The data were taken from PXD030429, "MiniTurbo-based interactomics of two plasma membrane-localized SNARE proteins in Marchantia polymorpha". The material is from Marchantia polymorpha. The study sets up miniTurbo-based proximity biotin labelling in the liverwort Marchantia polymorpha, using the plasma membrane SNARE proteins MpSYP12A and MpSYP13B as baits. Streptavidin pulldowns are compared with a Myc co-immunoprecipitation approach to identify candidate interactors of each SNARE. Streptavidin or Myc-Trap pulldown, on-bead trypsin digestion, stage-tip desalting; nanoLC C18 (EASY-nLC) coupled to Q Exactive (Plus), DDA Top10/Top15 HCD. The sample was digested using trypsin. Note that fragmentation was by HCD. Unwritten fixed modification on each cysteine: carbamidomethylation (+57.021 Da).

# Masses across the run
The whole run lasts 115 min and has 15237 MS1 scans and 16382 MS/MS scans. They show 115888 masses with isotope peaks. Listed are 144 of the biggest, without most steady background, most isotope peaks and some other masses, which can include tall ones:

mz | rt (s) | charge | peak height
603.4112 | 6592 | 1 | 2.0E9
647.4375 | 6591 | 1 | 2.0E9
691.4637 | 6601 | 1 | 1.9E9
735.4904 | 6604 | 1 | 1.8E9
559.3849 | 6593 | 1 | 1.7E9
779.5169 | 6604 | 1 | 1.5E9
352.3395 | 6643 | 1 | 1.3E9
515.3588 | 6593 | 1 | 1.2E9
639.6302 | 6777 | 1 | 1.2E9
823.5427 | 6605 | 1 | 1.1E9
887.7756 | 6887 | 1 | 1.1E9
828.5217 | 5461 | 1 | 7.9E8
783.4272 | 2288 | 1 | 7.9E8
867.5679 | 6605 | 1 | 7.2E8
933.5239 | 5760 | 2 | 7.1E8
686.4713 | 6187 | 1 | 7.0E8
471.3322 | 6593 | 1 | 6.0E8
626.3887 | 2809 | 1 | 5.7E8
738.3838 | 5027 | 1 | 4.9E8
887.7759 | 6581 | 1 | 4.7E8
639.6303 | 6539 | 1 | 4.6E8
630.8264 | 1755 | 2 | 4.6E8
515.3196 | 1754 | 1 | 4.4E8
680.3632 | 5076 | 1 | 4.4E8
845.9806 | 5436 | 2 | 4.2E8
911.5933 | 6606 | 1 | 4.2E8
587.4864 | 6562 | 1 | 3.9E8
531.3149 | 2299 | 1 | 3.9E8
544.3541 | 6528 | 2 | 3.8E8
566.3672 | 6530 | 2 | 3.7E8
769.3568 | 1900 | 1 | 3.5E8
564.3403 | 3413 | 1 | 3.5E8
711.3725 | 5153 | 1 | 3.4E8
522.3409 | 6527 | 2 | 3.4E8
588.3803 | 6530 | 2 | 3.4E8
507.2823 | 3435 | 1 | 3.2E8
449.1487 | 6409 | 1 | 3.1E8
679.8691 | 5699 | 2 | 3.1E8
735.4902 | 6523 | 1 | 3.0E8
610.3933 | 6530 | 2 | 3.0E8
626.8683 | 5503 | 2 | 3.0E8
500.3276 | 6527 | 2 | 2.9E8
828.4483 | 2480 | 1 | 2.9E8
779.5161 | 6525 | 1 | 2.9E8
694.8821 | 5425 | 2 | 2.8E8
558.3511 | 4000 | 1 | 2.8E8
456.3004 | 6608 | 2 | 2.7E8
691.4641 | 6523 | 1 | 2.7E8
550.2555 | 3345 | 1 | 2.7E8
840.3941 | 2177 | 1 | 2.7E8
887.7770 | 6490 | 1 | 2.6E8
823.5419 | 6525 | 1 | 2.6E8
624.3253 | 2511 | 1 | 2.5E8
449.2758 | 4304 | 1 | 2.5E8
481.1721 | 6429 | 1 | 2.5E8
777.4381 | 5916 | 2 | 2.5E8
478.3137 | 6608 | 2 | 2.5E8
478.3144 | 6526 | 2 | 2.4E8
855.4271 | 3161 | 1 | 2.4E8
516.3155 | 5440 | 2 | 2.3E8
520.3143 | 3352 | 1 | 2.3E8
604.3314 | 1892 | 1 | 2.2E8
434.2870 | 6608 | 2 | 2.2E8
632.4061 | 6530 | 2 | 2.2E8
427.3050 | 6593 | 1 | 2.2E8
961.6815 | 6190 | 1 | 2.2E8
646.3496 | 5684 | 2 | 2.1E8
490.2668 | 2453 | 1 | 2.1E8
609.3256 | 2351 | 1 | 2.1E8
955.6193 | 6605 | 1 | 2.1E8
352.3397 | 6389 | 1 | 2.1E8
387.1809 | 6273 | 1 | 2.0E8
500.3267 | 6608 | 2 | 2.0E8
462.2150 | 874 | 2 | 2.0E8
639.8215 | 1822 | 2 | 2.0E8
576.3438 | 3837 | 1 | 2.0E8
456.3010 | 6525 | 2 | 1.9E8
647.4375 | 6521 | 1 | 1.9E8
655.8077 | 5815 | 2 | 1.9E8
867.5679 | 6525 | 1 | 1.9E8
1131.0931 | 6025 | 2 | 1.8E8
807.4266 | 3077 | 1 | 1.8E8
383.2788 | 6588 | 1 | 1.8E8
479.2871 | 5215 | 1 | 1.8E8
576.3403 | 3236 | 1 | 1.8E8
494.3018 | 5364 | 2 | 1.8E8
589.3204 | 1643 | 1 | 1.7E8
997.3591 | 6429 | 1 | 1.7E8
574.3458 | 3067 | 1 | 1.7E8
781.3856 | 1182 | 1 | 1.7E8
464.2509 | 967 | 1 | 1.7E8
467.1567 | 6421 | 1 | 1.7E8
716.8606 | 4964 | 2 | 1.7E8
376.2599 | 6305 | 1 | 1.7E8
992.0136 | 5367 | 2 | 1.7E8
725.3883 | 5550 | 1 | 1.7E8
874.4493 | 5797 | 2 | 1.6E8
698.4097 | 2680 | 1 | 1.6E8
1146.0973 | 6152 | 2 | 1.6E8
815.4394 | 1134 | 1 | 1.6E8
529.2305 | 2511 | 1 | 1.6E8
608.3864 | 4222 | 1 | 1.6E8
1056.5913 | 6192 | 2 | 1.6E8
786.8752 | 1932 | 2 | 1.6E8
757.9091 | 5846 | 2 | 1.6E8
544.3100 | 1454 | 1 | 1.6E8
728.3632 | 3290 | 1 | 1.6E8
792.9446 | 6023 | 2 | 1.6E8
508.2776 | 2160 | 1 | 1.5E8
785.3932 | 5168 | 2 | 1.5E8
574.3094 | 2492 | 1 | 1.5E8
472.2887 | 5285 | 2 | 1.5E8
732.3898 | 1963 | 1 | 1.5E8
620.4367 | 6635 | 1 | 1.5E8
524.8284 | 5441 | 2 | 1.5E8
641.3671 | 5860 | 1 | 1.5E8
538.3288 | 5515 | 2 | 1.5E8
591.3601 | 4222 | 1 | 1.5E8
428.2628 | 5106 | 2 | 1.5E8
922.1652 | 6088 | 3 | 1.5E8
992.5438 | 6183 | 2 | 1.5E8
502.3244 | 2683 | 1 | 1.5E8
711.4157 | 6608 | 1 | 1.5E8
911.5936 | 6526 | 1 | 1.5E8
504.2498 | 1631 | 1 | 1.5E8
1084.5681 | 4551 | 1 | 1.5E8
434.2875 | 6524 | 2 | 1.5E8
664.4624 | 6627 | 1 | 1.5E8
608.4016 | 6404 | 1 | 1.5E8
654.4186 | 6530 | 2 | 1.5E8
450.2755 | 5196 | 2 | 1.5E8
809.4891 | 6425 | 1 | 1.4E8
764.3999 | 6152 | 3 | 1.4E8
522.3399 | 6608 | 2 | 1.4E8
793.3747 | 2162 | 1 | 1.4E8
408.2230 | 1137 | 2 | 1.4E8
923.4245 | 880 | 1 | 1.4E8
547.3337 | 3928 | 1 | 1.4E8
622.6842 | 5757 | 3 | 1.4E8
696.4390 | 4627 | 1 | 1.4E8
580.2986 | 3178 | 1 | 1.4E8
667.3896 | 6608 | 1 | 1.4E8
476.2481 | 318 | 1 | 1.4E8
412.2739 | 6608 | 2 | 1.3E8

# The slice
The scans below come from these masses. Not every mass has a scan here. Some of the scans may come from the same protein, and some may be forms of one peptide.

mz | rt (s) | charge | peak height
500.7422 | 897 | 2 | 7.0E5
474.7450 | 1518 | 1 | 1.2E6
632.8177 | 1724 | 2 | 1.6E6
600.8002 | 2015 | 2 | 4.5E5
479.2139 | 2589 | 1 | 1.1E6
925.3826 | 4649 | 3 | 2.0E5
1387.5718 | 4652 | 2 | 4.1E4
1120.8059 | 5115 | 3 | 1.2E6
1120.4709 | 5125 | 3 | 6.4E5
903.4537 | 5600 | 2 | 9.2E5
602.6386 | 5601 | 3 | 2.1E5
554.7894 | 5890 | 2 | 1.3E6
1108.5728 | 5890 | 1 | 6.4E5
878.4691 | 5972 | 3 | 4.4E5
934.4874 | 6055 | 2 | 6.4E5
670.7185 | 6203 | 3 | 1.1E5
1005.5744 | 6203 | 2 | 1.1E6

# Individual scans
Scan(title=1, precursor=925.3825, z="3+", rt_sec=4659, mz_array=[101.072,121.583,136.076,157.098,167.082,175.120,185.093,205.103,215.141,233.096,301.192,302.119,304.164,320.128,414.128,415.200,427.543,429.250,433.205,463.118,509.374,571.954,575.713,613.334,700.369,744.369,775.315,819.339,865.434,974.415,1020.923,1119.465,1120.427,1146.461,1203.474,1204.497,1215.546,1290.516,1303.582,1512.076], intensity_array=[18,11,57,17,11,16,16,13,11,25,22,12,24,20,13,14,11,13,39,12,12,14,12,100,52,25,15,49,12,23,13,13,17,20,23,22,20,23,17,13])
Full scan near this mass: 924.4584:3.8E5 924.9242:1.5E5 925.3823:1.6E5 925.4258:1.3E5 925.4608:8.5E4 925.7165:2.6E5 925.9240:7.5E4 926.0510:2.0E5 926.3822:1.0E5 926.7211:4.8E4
Fragment matches: [(301.192, "y3"), (429.250, "y5"), (613.334, "y7"), (744.369, "y8"), (974.415, "y10"), (1146.461, "y12"), (1203.474, "y13"), (1290.516, "y14"), (819.339, "y17^2"), (1119.465, "y25^2"), (775.315, "b9-18"), (1120.427, "b13-17"), (157.098, "int(PS-28)"), (167.082, "int(PS-18)"), (185.093, "int(PS)"), (101.072, "imm Q"), (136.076, "imm Y")]
Potential peptides:
* MYQGGAGGAEGSAPSYSGGDDDMPSGAGPK, probability 90%

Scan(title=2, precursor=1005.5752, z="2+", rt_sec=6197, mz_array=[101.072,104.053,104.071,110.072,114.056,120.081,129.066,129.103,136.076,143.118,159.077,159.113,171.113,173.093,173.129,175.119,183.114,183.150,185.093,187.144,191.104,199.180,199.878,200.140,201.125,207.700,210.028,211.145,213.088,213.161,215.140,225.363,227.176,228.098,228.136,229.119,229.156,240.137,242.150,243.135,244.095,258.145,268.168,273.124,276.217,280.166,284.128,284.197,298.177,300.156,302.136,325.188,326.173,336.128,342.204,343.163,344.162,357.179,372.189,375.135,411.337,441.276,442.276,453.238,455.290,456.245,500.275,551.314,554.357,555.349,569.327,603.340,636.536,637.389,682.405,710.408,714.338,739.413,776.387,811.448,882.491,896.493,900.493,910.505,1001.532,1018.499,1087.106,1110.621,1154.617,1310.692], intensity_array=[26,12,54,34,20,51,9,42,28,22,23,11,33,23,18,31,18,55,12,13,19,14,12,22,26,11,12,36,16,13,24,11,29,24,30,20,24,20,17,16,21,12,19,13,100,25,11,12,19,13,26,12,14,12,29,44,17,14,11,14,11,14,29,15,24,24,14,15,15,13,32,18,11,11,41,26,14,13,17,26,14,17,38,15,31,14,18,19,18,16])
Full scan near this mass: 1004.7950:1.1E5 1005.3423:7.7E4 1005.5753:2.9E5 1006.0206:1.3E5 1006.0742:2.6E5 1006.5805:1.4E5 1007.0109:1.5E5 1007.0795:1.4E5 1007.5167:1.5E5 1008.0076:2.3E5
Fragment matches: [(191.104, "y2"), (603.340, "y6"), (900.493, "y9"), (1001.532, "y10"), (228.136, "b2"), (343.163, "b3"), (456.245, "b4"), (569.327, "b5"), (682.405, "b6"), (1110.621, "b10"), (173.093, "y2-18"), (302.136, "y3-18"), (882.491, "y9-18"), (551.314, "b5-18"), (200.140, "a2"), (258.145, "int(SLG)"), (280.166, "int(VTP-18)"), (284.197, "int(LGL)"), (298.177, "int(VTP)"), (300.156, "int(GLE)"), (342.204, "int(DLL)"), (101.072, "imm Q")]
Potential peptides:
* VQDLLLLDVTPLSLGLETA, probability 99%

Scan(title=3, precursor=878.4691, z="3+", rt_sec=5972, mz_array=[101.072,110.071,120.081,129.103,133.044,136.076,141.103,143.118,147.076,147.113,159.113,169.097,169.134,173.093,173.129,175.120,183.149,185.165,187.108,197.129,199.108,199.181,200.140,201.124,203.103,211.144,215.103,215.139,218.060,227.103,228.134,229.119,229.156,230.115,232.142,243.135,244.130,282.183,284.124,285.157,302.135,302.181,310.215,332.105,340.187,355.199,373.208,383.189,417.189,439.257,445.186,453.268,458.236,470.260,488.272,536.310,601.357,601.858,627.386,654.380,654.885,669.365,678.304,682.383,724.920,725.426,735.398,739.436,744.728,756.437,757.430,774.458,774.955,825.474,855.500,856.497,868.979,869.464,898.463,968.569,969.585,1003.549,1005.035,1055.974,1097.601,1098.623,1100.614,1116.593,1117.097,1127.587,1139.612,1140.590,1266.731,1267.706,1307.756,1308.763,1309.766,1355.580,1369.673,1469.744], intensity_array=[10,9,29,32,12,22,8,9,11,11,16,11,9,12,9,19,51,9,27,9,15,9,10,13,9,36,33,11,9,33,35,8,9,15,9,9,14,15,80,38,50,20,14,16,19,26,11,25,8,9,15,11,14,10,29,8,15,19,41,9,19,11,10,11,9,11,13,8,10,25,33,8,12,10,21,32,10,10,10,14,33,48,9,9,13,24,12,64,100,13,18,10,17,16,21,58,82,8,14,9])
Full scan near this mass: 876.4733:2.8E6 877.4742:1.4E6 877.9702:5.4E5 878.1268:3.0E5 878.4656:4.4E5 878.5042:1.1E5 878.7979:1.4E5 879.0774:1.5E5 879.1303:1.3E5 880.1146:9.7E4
Fragment matches: [(175.120, "y1"), (232.142, "y2"), (458.236, "y4"), (1139.612, "y10"), (1369.673, "y12"), (898.463, "y16^2"), (1003.549, "y18^2"), (1116.593, "y20^2"), (215.103, "b2"), (302.135, "b3"), (284.124, "b3-18"), (383.189, "b4-18"), (1127.587, "b21-18^2"), (187.108, "a2"), (310.215, "int(PLV)"), (340.187, "int(EPL)"), (355.199, "int(EPK)"), (439.257, "int(EPLV)"), (536.310, "int(PEPLV)"), (1117.097, "y20^2 isotope")]
Potential peptides:
* VDSVPEPLVEVVTEPKVEEVPEGR at M+1, probability 85%

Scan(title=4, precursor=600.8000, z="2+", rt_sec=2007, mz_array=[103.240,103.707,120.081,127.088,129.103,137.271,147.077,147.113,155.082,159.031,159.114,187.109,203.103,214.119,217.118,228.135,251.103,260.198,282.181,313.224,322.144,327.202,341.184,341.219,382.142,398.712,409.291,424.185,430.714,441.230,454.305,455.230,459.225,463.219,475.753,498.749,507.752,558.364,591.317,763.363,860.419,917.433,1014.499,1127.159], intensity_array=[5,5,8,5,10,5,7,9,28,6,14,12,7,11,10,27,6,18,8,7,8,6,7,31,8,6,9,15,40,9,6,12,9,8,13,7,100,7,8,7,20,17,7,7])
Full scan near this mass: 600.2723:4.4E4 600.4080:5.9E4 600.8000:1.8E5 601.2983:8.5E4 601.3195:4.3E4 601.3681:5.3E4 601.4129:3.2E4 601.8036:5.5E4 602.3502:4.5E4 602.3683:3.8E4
Fragment matches: [(463.219, "y4"), (591.317, "y5"), (763.363, "y7"), (860.419, "y8"), (430.714, "y8^2"), (917.433, "y9"), (459.225, "y9^2"), (1014.499, "y10"), (507.752, "y10^2"), (187.109, "b2"), (341.184, "b4"), (398.712, "y8-64^2"), (475.753, "y10-64^2"), (498.749, "y10-18^2"), (159.114, "a2"), (127.088, "int(PG-28)"), (155.082, "int(PG)"), (424.185, "int(PGPGD)")]
Potential peptides:
* VSPGPGDKPM[+15.9949]IS, probability 99%

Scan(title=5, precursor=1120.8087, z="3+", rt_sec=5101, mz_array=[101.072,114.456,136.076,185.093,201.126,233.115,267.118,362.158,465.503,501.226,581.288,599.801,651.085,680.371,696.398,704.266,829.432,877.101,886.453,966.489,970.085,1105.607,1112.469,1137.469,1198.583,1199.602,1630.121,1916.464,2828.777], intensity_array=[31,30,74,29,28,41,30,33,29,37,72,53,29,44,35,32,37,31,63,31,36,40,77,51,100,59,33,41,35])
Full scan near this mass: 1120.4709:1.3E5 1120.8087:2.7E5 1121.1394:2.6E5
Fragment matches: [(233.115, "y2"), (362.158, "y3"), (829.432, "y7"), (886.453, "y8"), (1198.583, "y12"), (599.801, "y12^2"), (1137.469, "b13"), (267.118, "a2"), (696.398, "int(PKIEEV)"), (101.072, "imm Q"), (136.076, "imm Y")]
Potential peptides:
* MYQGGAGGAEGSAPSYSGGDDDMPSGAGPKIEEVD at M+1, probability 60%

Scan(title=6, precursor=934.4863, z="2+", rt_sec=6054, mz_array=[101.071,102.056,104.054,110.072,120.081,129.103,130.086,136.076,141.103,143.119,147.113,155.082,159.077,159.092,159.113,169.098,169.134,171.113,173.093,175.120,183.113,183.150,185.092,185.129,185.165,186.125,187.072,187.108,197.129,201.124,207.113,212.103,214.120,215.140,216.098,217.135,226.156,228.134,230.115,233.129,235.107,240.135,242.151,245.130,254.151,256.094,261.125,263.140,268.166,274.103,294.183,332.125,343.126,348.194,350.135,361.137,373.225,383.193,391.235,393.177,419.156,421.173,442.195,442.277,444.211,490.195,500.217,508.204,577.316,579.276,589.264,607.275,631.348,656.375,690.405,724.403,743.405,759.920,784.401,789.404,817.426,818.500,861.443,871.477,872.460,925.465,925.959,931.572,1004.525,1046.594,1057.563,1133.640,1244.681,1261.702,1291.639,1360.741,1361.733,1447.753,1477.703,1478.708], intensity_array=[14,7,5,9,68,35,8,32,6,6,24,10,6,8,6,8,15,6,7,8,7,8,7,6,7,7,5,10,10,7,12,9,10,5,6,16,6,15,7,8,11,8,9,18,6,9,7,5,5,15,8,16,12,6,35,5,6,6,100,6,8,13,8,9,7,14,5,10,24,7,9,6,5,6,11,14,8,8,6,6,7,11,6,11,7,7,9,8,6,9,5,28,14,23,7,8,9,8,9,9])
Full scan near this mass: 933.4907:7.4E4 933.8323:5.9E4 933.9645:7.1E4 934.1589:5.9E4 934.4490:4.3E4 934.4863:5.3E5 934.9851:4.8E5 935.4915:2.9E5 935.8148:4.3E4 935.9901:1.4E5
Fragment matches: [(147.113, "y1"), (294.183, "y2"), (391.235, "y3"), (577.316, "y4"), (690.405, "y5"), (818.500, "y6"), (931.572, "y7"), (1046.594, "y8"), (1133.640, "y9"), (1261.702, "y10"), (631.348, "y10^2"), (1360.741, "y11"), (724.403, "y12^2"), (759.920, "y13^2"), (817.426, "y14^2"), (235.107, "b2"), (350.135, "b3"), (421.173, "b4"), (508.204, "b5"), (607.275, "b6"), (1291.639, "b12"), (1477.703, "b13"), (861.443, "b15^2"), (129.103, "y1-18"), (130.086, "y1-17"), (373.225, "y3-18"), (1244.681, "y10-17"), (332.125, "b3-18"), (490.195, "b5-18"), (589.264, "b6-18"), (207.113, "a2"), (393.177, "a4"), (579.276, "a6"), (925.465, "p-18^2"), (925.959, "p-17^2"), (159.077, "int(AS)"), (159.113, "int(SV-28)"), (169.098, "int(SV-18)"), (187.072, "int(DA)"), (187.108, "int(SV)"), (216.098, "int(QS)"), (217.135, "int(PF-28)"), (228.134, "int(VQ)"), (245.130, "int(PF)"), (256.094, "int(SDA-18)"), (274.103, "int(SDA)"), (361.137, "int(SDAS)"), (444.211, "int(QSDI)"), (101.071, "imm Q"), (120.081, "imm F"), (159.092, "imm W"), (1361.733, "y11 isotope"), (1478.708, "b13 isotope")]
Potential peptides:
* FSDASVQSDIKLWPFK, probability 99%

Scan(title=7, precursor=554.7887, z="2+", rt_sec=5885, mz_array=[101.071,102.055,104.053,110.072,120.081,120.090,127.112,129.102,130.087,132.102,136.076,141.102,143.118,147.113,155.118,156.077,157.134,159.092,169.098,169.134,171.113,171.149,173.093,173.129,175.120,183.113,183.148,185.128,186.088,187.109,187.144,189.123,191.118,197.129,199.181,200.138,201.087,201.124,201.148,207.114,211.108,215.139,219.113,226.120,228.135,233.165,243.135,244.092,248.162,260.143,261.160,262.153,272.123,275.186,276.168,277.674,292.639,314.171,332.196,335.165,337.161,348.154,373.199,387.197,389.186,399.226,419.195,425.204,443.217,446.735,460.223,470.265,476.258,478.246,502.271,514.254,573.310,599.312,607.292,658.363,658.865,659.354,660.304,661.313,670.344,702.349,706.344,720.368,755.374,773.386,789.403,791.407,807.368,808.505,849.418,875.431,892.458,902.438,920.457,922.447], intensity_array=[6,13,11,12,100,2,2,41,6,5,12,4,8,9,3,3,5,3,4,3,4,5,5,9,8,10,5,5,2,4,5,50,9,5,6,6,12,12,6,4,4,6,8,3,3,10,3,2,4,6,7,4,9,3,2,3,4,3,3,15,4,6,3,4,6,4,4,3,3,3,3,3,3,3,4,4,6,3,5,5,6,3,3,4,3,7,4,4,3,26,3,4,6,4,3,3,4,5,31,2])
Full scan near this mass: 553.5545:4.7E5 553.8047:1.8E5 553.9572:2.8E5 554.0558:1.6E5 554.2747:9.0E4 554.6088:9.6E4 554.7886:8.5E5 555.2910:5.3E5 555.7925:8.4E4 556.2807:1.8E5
Fragment matches: [(189.123, "y2"), (260.143, "b2"), (389.186, "b3"), (502.271, "b4"), (573.310, "b5"), (702.349, "b6"), (773.386, "b7"), (387.197, "b7^2"), (920.457, "b8"), (171.113, "y2-18"), (755.374, "b7-18"), (902.438, "b8-18"), (892.458, "a8"), (272.123, "int(AEA)"), (314.171, "int(EIA)"), (332.196, "int(AFL)"), (348.154, "int(EAF)"), (419.195, "int(AEAF)"), (443.217, "int(EIAE)"), (102.055, "imm E"), (104.053, "imm M"), (120.081, "imm F")]
Potential peptides:
* MKEIAEAFLG, probability 99%

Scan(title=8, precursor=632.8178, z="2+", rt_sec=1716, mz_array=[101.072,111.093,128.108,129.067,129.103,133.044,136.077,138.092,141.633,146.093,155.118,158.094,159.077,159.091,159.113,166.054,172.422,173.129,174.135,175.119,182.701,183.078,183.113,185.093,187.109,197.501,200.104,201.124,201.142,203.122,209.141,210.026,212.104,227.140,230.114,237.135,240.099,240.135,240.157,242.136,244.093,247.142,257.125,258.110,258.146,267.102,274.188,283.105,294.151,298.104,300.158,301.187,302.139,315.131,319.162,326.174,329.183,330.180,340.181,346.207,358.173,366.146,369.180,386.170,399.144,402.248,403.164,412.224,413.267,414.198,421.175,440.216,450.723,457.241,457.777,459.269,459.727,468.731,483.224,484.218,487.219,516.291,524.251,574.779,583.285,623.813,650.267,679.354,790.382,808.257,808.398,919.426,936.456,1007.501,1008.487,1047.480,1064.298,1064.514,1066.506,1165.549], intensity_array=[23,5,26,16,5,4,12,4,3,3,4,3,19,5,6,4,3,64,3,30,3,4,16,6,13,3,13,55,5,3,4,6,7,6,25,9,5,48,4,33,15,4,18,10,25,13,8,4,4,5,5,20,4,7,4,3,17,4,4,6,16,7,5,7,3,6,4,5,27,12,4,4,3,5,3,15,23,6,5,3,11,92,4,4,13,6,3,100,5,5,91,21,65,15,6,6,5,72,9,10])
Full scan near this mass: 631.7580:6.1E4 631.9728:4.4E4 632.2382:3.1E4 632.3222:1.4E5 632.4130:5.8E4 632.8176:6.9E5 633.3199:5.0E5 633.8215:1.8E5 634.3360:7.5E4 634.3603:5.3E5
Fragment matches: [(175.119, "y1"), (274.188, "y2"), (402.248, "y3"), (459.269, "y4"), (516.291, "y5"), (679.354, "y6"), (340.181, "y6^2"), (808.398, "y7"), (936.456, "y8"), (468.731, "y8^2"), (1007.501, "y9"), (1064.514, "y10"), (583.285, "y11^2"), (201.124, "b2"), (258.146, "b3"), (329.183, "b4"), (457.241, "b5"), (158.094, "y1-17"), (790.382, "y7-18"), (919.426, "y8-17"), (459.727, "y8-18^2"), (1047.480, "y10-17"), (524.251, "y10-17^2"), (183.113, "b2-18"), (240.135, "b3-18"), (440.216, "b5-17"), (173.129, "a2"), (301.187, "a4"), (623.813, "p-18^2"), (129.067, "int(GA)"), (159.077, "int(TG)"), (200.104, "int(AQ)"), (212.104, "int(TGA-18)"), (230.114, "int(TGA)"), (240.099, "int(QE-18)"), (257.125, "int(GAQ)"), (258.110, "int(QE)"), (358.173, "int(TGAQ)"), (386.170, "int(GAQE)"), (403.164, "int(QEY-18)"), (421.175, "int(QEY)"), (101.072, "imm Q"), (136.077, "imm Y")]
Potential peptides:
* VTGAQEYGGQVR, probability 99%

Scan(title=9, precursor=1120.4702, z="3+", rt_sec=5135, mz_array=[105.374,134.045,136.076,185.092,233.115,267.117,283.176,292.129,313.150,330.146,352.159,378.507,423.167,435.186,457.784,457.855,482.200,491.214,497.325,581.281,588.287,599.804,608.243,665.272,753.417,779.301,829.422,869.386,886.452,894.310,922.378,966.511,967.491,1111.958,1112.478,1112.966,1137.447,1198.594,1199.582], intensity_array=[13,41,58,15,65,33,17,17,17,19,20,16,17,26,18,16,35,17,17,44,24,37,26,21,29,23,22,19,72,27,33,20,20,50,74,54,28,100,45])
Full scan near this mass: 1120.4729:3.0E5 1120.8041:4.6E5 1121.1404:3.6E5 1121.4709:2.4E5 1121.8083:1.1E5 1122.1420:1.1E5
Compared with scan 1, this peptide measures about 585.26 Da heavier. Moved by the same mass, divided by the ion's charge: that scan's y3 to 886.452 (y8 here), y7 to 1198.594 (y12 here), y17^2 to 1111.958 (y22^2 here).
Fragment matches: [(134.045, "y1"), (233.115, "y2"), (829.422, "y7"), (886.452, "y8"), (1198.594, "y12"), (599.804, "y12^2"), (1111.958, "y22^2"), (423.167, "b3"), (608.243, "b6"), (665.272, "b7"), (922.378, "b10"), (1137.447, "b13"), (267.117, "a2"), (185.092, "int(PS)"), (283.176, "int(GPK)"), (292.129, "int(YQ)"), (313.150, "int(GSAP)"), (435.186, "int(PSYS)"), (136.076, "imm Y")]
Potential peptides:
* MYQGGAGGAEGSAPSYSGGDDDMPSGAGPKIEEVD, probability 90%

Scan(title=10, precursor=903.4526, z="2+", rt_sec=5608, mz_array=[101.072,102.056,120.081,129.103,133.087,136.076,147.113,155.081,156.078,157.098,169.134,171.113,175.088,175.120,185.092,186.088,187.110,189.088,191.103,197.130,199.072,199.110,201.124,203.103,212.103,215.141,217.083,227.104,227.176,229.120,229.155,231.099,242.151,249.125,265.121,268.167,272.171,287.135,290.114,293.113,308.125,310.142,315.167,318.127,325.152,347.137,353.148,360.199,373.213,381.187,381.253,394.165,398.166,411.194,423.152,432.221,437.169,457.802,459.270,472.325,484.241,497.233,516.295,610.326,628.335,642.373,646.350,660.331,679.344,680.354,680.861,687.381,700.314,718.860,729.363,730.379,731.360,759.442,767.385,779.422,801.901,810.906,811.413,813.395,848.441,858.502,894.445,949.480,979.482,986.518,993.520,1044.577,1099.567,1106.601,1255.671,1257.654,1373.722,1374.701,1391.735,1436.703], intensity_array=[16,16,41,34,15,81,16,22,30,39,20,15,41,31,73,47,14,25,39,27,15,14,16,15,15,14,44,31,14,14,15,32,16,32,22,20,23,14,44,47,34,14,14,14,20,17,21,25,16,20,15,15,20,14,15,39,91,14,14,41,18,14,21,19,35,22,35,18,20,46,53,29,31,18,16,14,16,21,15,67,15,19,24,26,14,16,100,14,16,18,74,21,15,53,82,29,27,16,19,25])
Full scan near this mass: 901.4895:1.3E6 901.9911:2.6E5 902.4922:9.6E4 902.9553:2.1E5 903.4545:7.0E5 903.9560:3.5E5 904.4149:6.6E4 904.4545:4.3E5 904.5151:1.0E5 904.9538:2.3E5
Fragment matches: [(175.120, "y1"), (360.199, "y4"), (459.270, "y5"), (516.295, "y6"), (679.344, "y7"), (894.445, "y9"), (993.520, "y10"), (1106.601, "y11"), (687.381, "y14^2"), (217.083, "b2"), (318.127, "b3"), (700.314, "b7"), (813.395, "b8"), (199.072, "b2-18"), (189.088, "a2"), (186.088, "int(AGG)"), (268.167, "int(PGL)"), (315.167, "int(VSQ)"), (381.253, "int(PGLL)"), (101.072, "imm Q"), (102.056, "imm E"), (136.076, "imm Y")]
Potential peptides:
* SETDPGLLVSQYGVAGGR, probability 99%

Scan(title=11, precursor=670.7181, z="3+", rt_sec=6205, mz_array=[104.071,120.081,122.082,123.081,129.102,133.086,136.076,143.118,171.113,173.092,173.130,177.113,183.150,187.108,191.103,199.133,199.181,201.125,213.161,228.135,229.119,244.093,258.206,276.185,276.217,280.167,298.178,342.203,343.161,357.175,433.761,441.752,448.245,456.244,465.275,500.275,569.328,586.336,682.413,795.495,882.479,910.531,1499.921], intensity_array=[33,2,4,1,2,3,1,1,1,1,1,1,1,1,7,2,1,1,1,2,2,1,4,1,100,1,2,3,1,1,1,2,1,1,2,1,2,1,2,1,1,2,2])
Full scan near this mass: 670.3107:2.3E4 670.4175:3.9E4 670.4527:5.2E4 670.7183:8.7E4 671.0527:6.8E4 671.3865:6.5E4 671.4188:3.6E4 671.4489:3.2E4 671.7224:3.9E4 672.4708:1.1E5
The same neutral mass as scan 2, in a different charge state and at about the same time. The peaks in common include that scan's b2, b3, b4, b5, b6 and y2.
Fragment matches: [(191.103, "y2"), (228.135, "b2"), (343.161, "b3"), (456.244, "b4"), (569.328, "b5"), (682.413, "b6"), (795.495, "b7"), (910.531, "b8"), (173.092, "y2-18")]
Potential peptides:
* VQDLLLLDVTPLSLGLETA, probability 90%

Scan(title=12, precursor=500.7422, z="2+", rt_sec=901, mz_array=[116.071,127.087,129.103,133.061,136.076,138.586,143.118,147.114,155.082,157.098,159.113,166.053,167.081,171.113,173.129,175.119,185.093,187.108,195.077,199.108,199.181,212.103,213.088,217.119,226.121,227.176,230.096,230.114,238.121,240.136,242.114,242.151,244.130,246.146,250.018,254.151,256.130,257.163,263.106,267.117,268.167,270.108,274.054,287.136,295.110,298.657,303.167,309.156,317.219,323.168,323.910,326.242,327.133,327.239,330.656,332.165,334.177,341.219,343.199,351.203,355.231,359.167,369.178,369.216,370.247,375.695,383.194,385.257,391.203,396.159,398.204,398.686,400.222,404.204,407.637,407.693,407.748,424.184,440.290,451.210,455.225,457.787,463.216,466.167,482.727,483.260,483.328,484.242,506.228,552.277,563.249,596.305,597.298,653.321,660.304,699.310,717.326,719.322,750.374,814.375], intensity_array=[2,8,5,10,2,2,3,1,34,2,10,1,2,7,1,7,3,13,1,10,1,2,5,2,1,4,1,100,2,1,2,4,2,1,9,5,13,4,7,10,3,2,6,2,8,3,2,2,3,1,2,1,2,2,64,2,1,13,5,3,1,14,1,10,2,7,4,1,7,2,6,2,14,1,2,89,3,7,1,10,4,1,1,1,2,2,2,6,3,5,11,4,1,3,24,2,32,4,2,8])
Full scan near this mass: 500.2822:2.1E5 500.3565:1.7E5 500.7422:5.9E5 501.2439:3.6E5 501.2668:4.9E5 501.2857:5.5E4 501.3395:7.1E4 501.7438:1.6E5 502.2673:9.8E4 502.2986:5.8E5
Relative to scan 4, this peptide measures about 200.12 Da lighter. Shared peaks include that scan's b2. Shifted by that mass, divided by the ion's charge: scan 4's y4 to 263.106 (y2 here), y5 to 391.203 (y3 here), y7 to 563.249 (y5 here), y8 to 660.304 (y6 here), y8^2 to 330.656 (y6^2 here).
Fragment matches: [(166.053, "y1"), (263.106, "y2"), (391.203, "y3"), (506.228, "y4"), (563.249, "y5"), (660.304, "y6"), (330.656, "y6^2"), (717.326, "y7"), (359.167, "y7^2"), (814.375, "y8"), (407.693, "y8^2"), (451.210, "y9^2"), (187.108, "b2"), (199.108, "y2-64"), (596.305, "y6-64"), (298.657, "y6-64^2"), (699.310, "y7-18"), (375.695, "y8-64^2"), (398.686, "y8-18^2"), (159.113, "a2"), (127.087, "int(PG-28)"), (155.082, "int(PG)"), (157.098, "int(SP-28)"), (167.081, "int(SP-18)"), (185.093, "int(SP)"), (212.103, "int(GPG)"), (242.114, "int(SPG)"), (244.130, "int(DK)"), (270.108, "int(PGD)"), (309.156, "int(PGPG)"), (327.133, "int(GPGD)"), (398.204, "int(PGDK)"), (424.184, "int(PGPGD)"), (552.277, "int(PGPGDK)")]
Potential peptides:
* VSPGPGDKPM[+15.9949], probability 99%

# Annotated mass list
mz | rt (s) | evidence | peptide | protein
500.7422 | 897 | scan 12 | VSPGPGDKPM[+15.9949] | Uncharacterized protein (A0A176VKF2)
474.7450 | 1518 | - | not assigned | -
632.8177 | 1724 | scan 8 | VTGAQEYGGQVR | EF-hand domain-containing protein (A0A176WD80)
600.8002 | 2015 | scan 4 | VSPGPGDKPM[+15.9949]IS | Uncharacterized protein (A0A176VKF2)
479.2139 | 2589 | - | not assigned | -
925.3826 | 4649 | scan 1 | MYQGGAGGAEGSAPSYSGGDDDMPSGAGPK | Uncharacterized protein (A0A176VKF2)
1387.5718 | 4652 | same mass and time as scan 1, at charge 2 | MYQGGAGGAEGSAPSYSGGDDDMPSGAGPK | Uncharacterized protein (A0A176VKF2)
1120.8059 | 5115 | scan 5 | MYQGGAGGAEGSAPSYSGGDDDMPSGAGPKIEEVD at M+1 (uncertain) | Uncharacterized protein (A0A176VKF2), if the peptide is right
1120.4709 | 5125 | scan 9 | MYQGGAGGAEGSAPSYSGGDDDMPSGAGPKIEEVD | Uncharacterized protein (A0A176VKF2)
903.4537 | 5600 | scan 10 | SETDPGLLVSQYGVAGGR | EF-hand domain-containing protein (A0A176WD80)
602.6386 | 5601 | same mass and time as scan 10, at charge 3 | SETDPGLLVSQYGVAGGR | EF-hand domain-containing protein (A0A176WD80)
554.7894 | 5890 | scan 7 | MKEIAEAFLG | Uncharacterized protein (A0A176VKF2)
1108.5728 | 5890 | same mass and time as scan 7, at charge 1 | MKEIAEAFLG | Uncharacterized protein (A0A176VKF2)
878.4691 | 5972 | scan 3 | VDSVPEPLVEVVTEPKVEEVPEGR at M+1 | EF-hand domain-containing protein (A0A176WD80)
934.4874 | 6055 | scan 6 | FSDASVQSDIKLWPFK | Uncharacterized protein (A0A176VKF2)
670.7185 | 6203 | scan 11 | VQDLLLLDVTPLSLGLETA | Uncharacterized protein (A0A176VKF2)
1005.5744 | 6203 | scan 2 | VQDLLLLDVTPLSLGLETA | Uncharacterized protein (A0A176VKF2)

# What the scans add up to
- Scans 1, 2, 4, 6, 7, 9, 11 and 12: 7 peptides of Uncharacterized protein (AXG93_3506s1130, A0A176VKF2). These scans cover residues 81-108, 131-140, 394-412 and 616-650 of its 650 residues. Scan 5 may belong here too.
- Scans 3, 8 and 10: 3 peptides of EF-hand domain-containing protein (AXG93_4201s1330, A0A176WD80). These scans cover residues 414-425, 437-454 and 1088-1111 of its 1302 residues.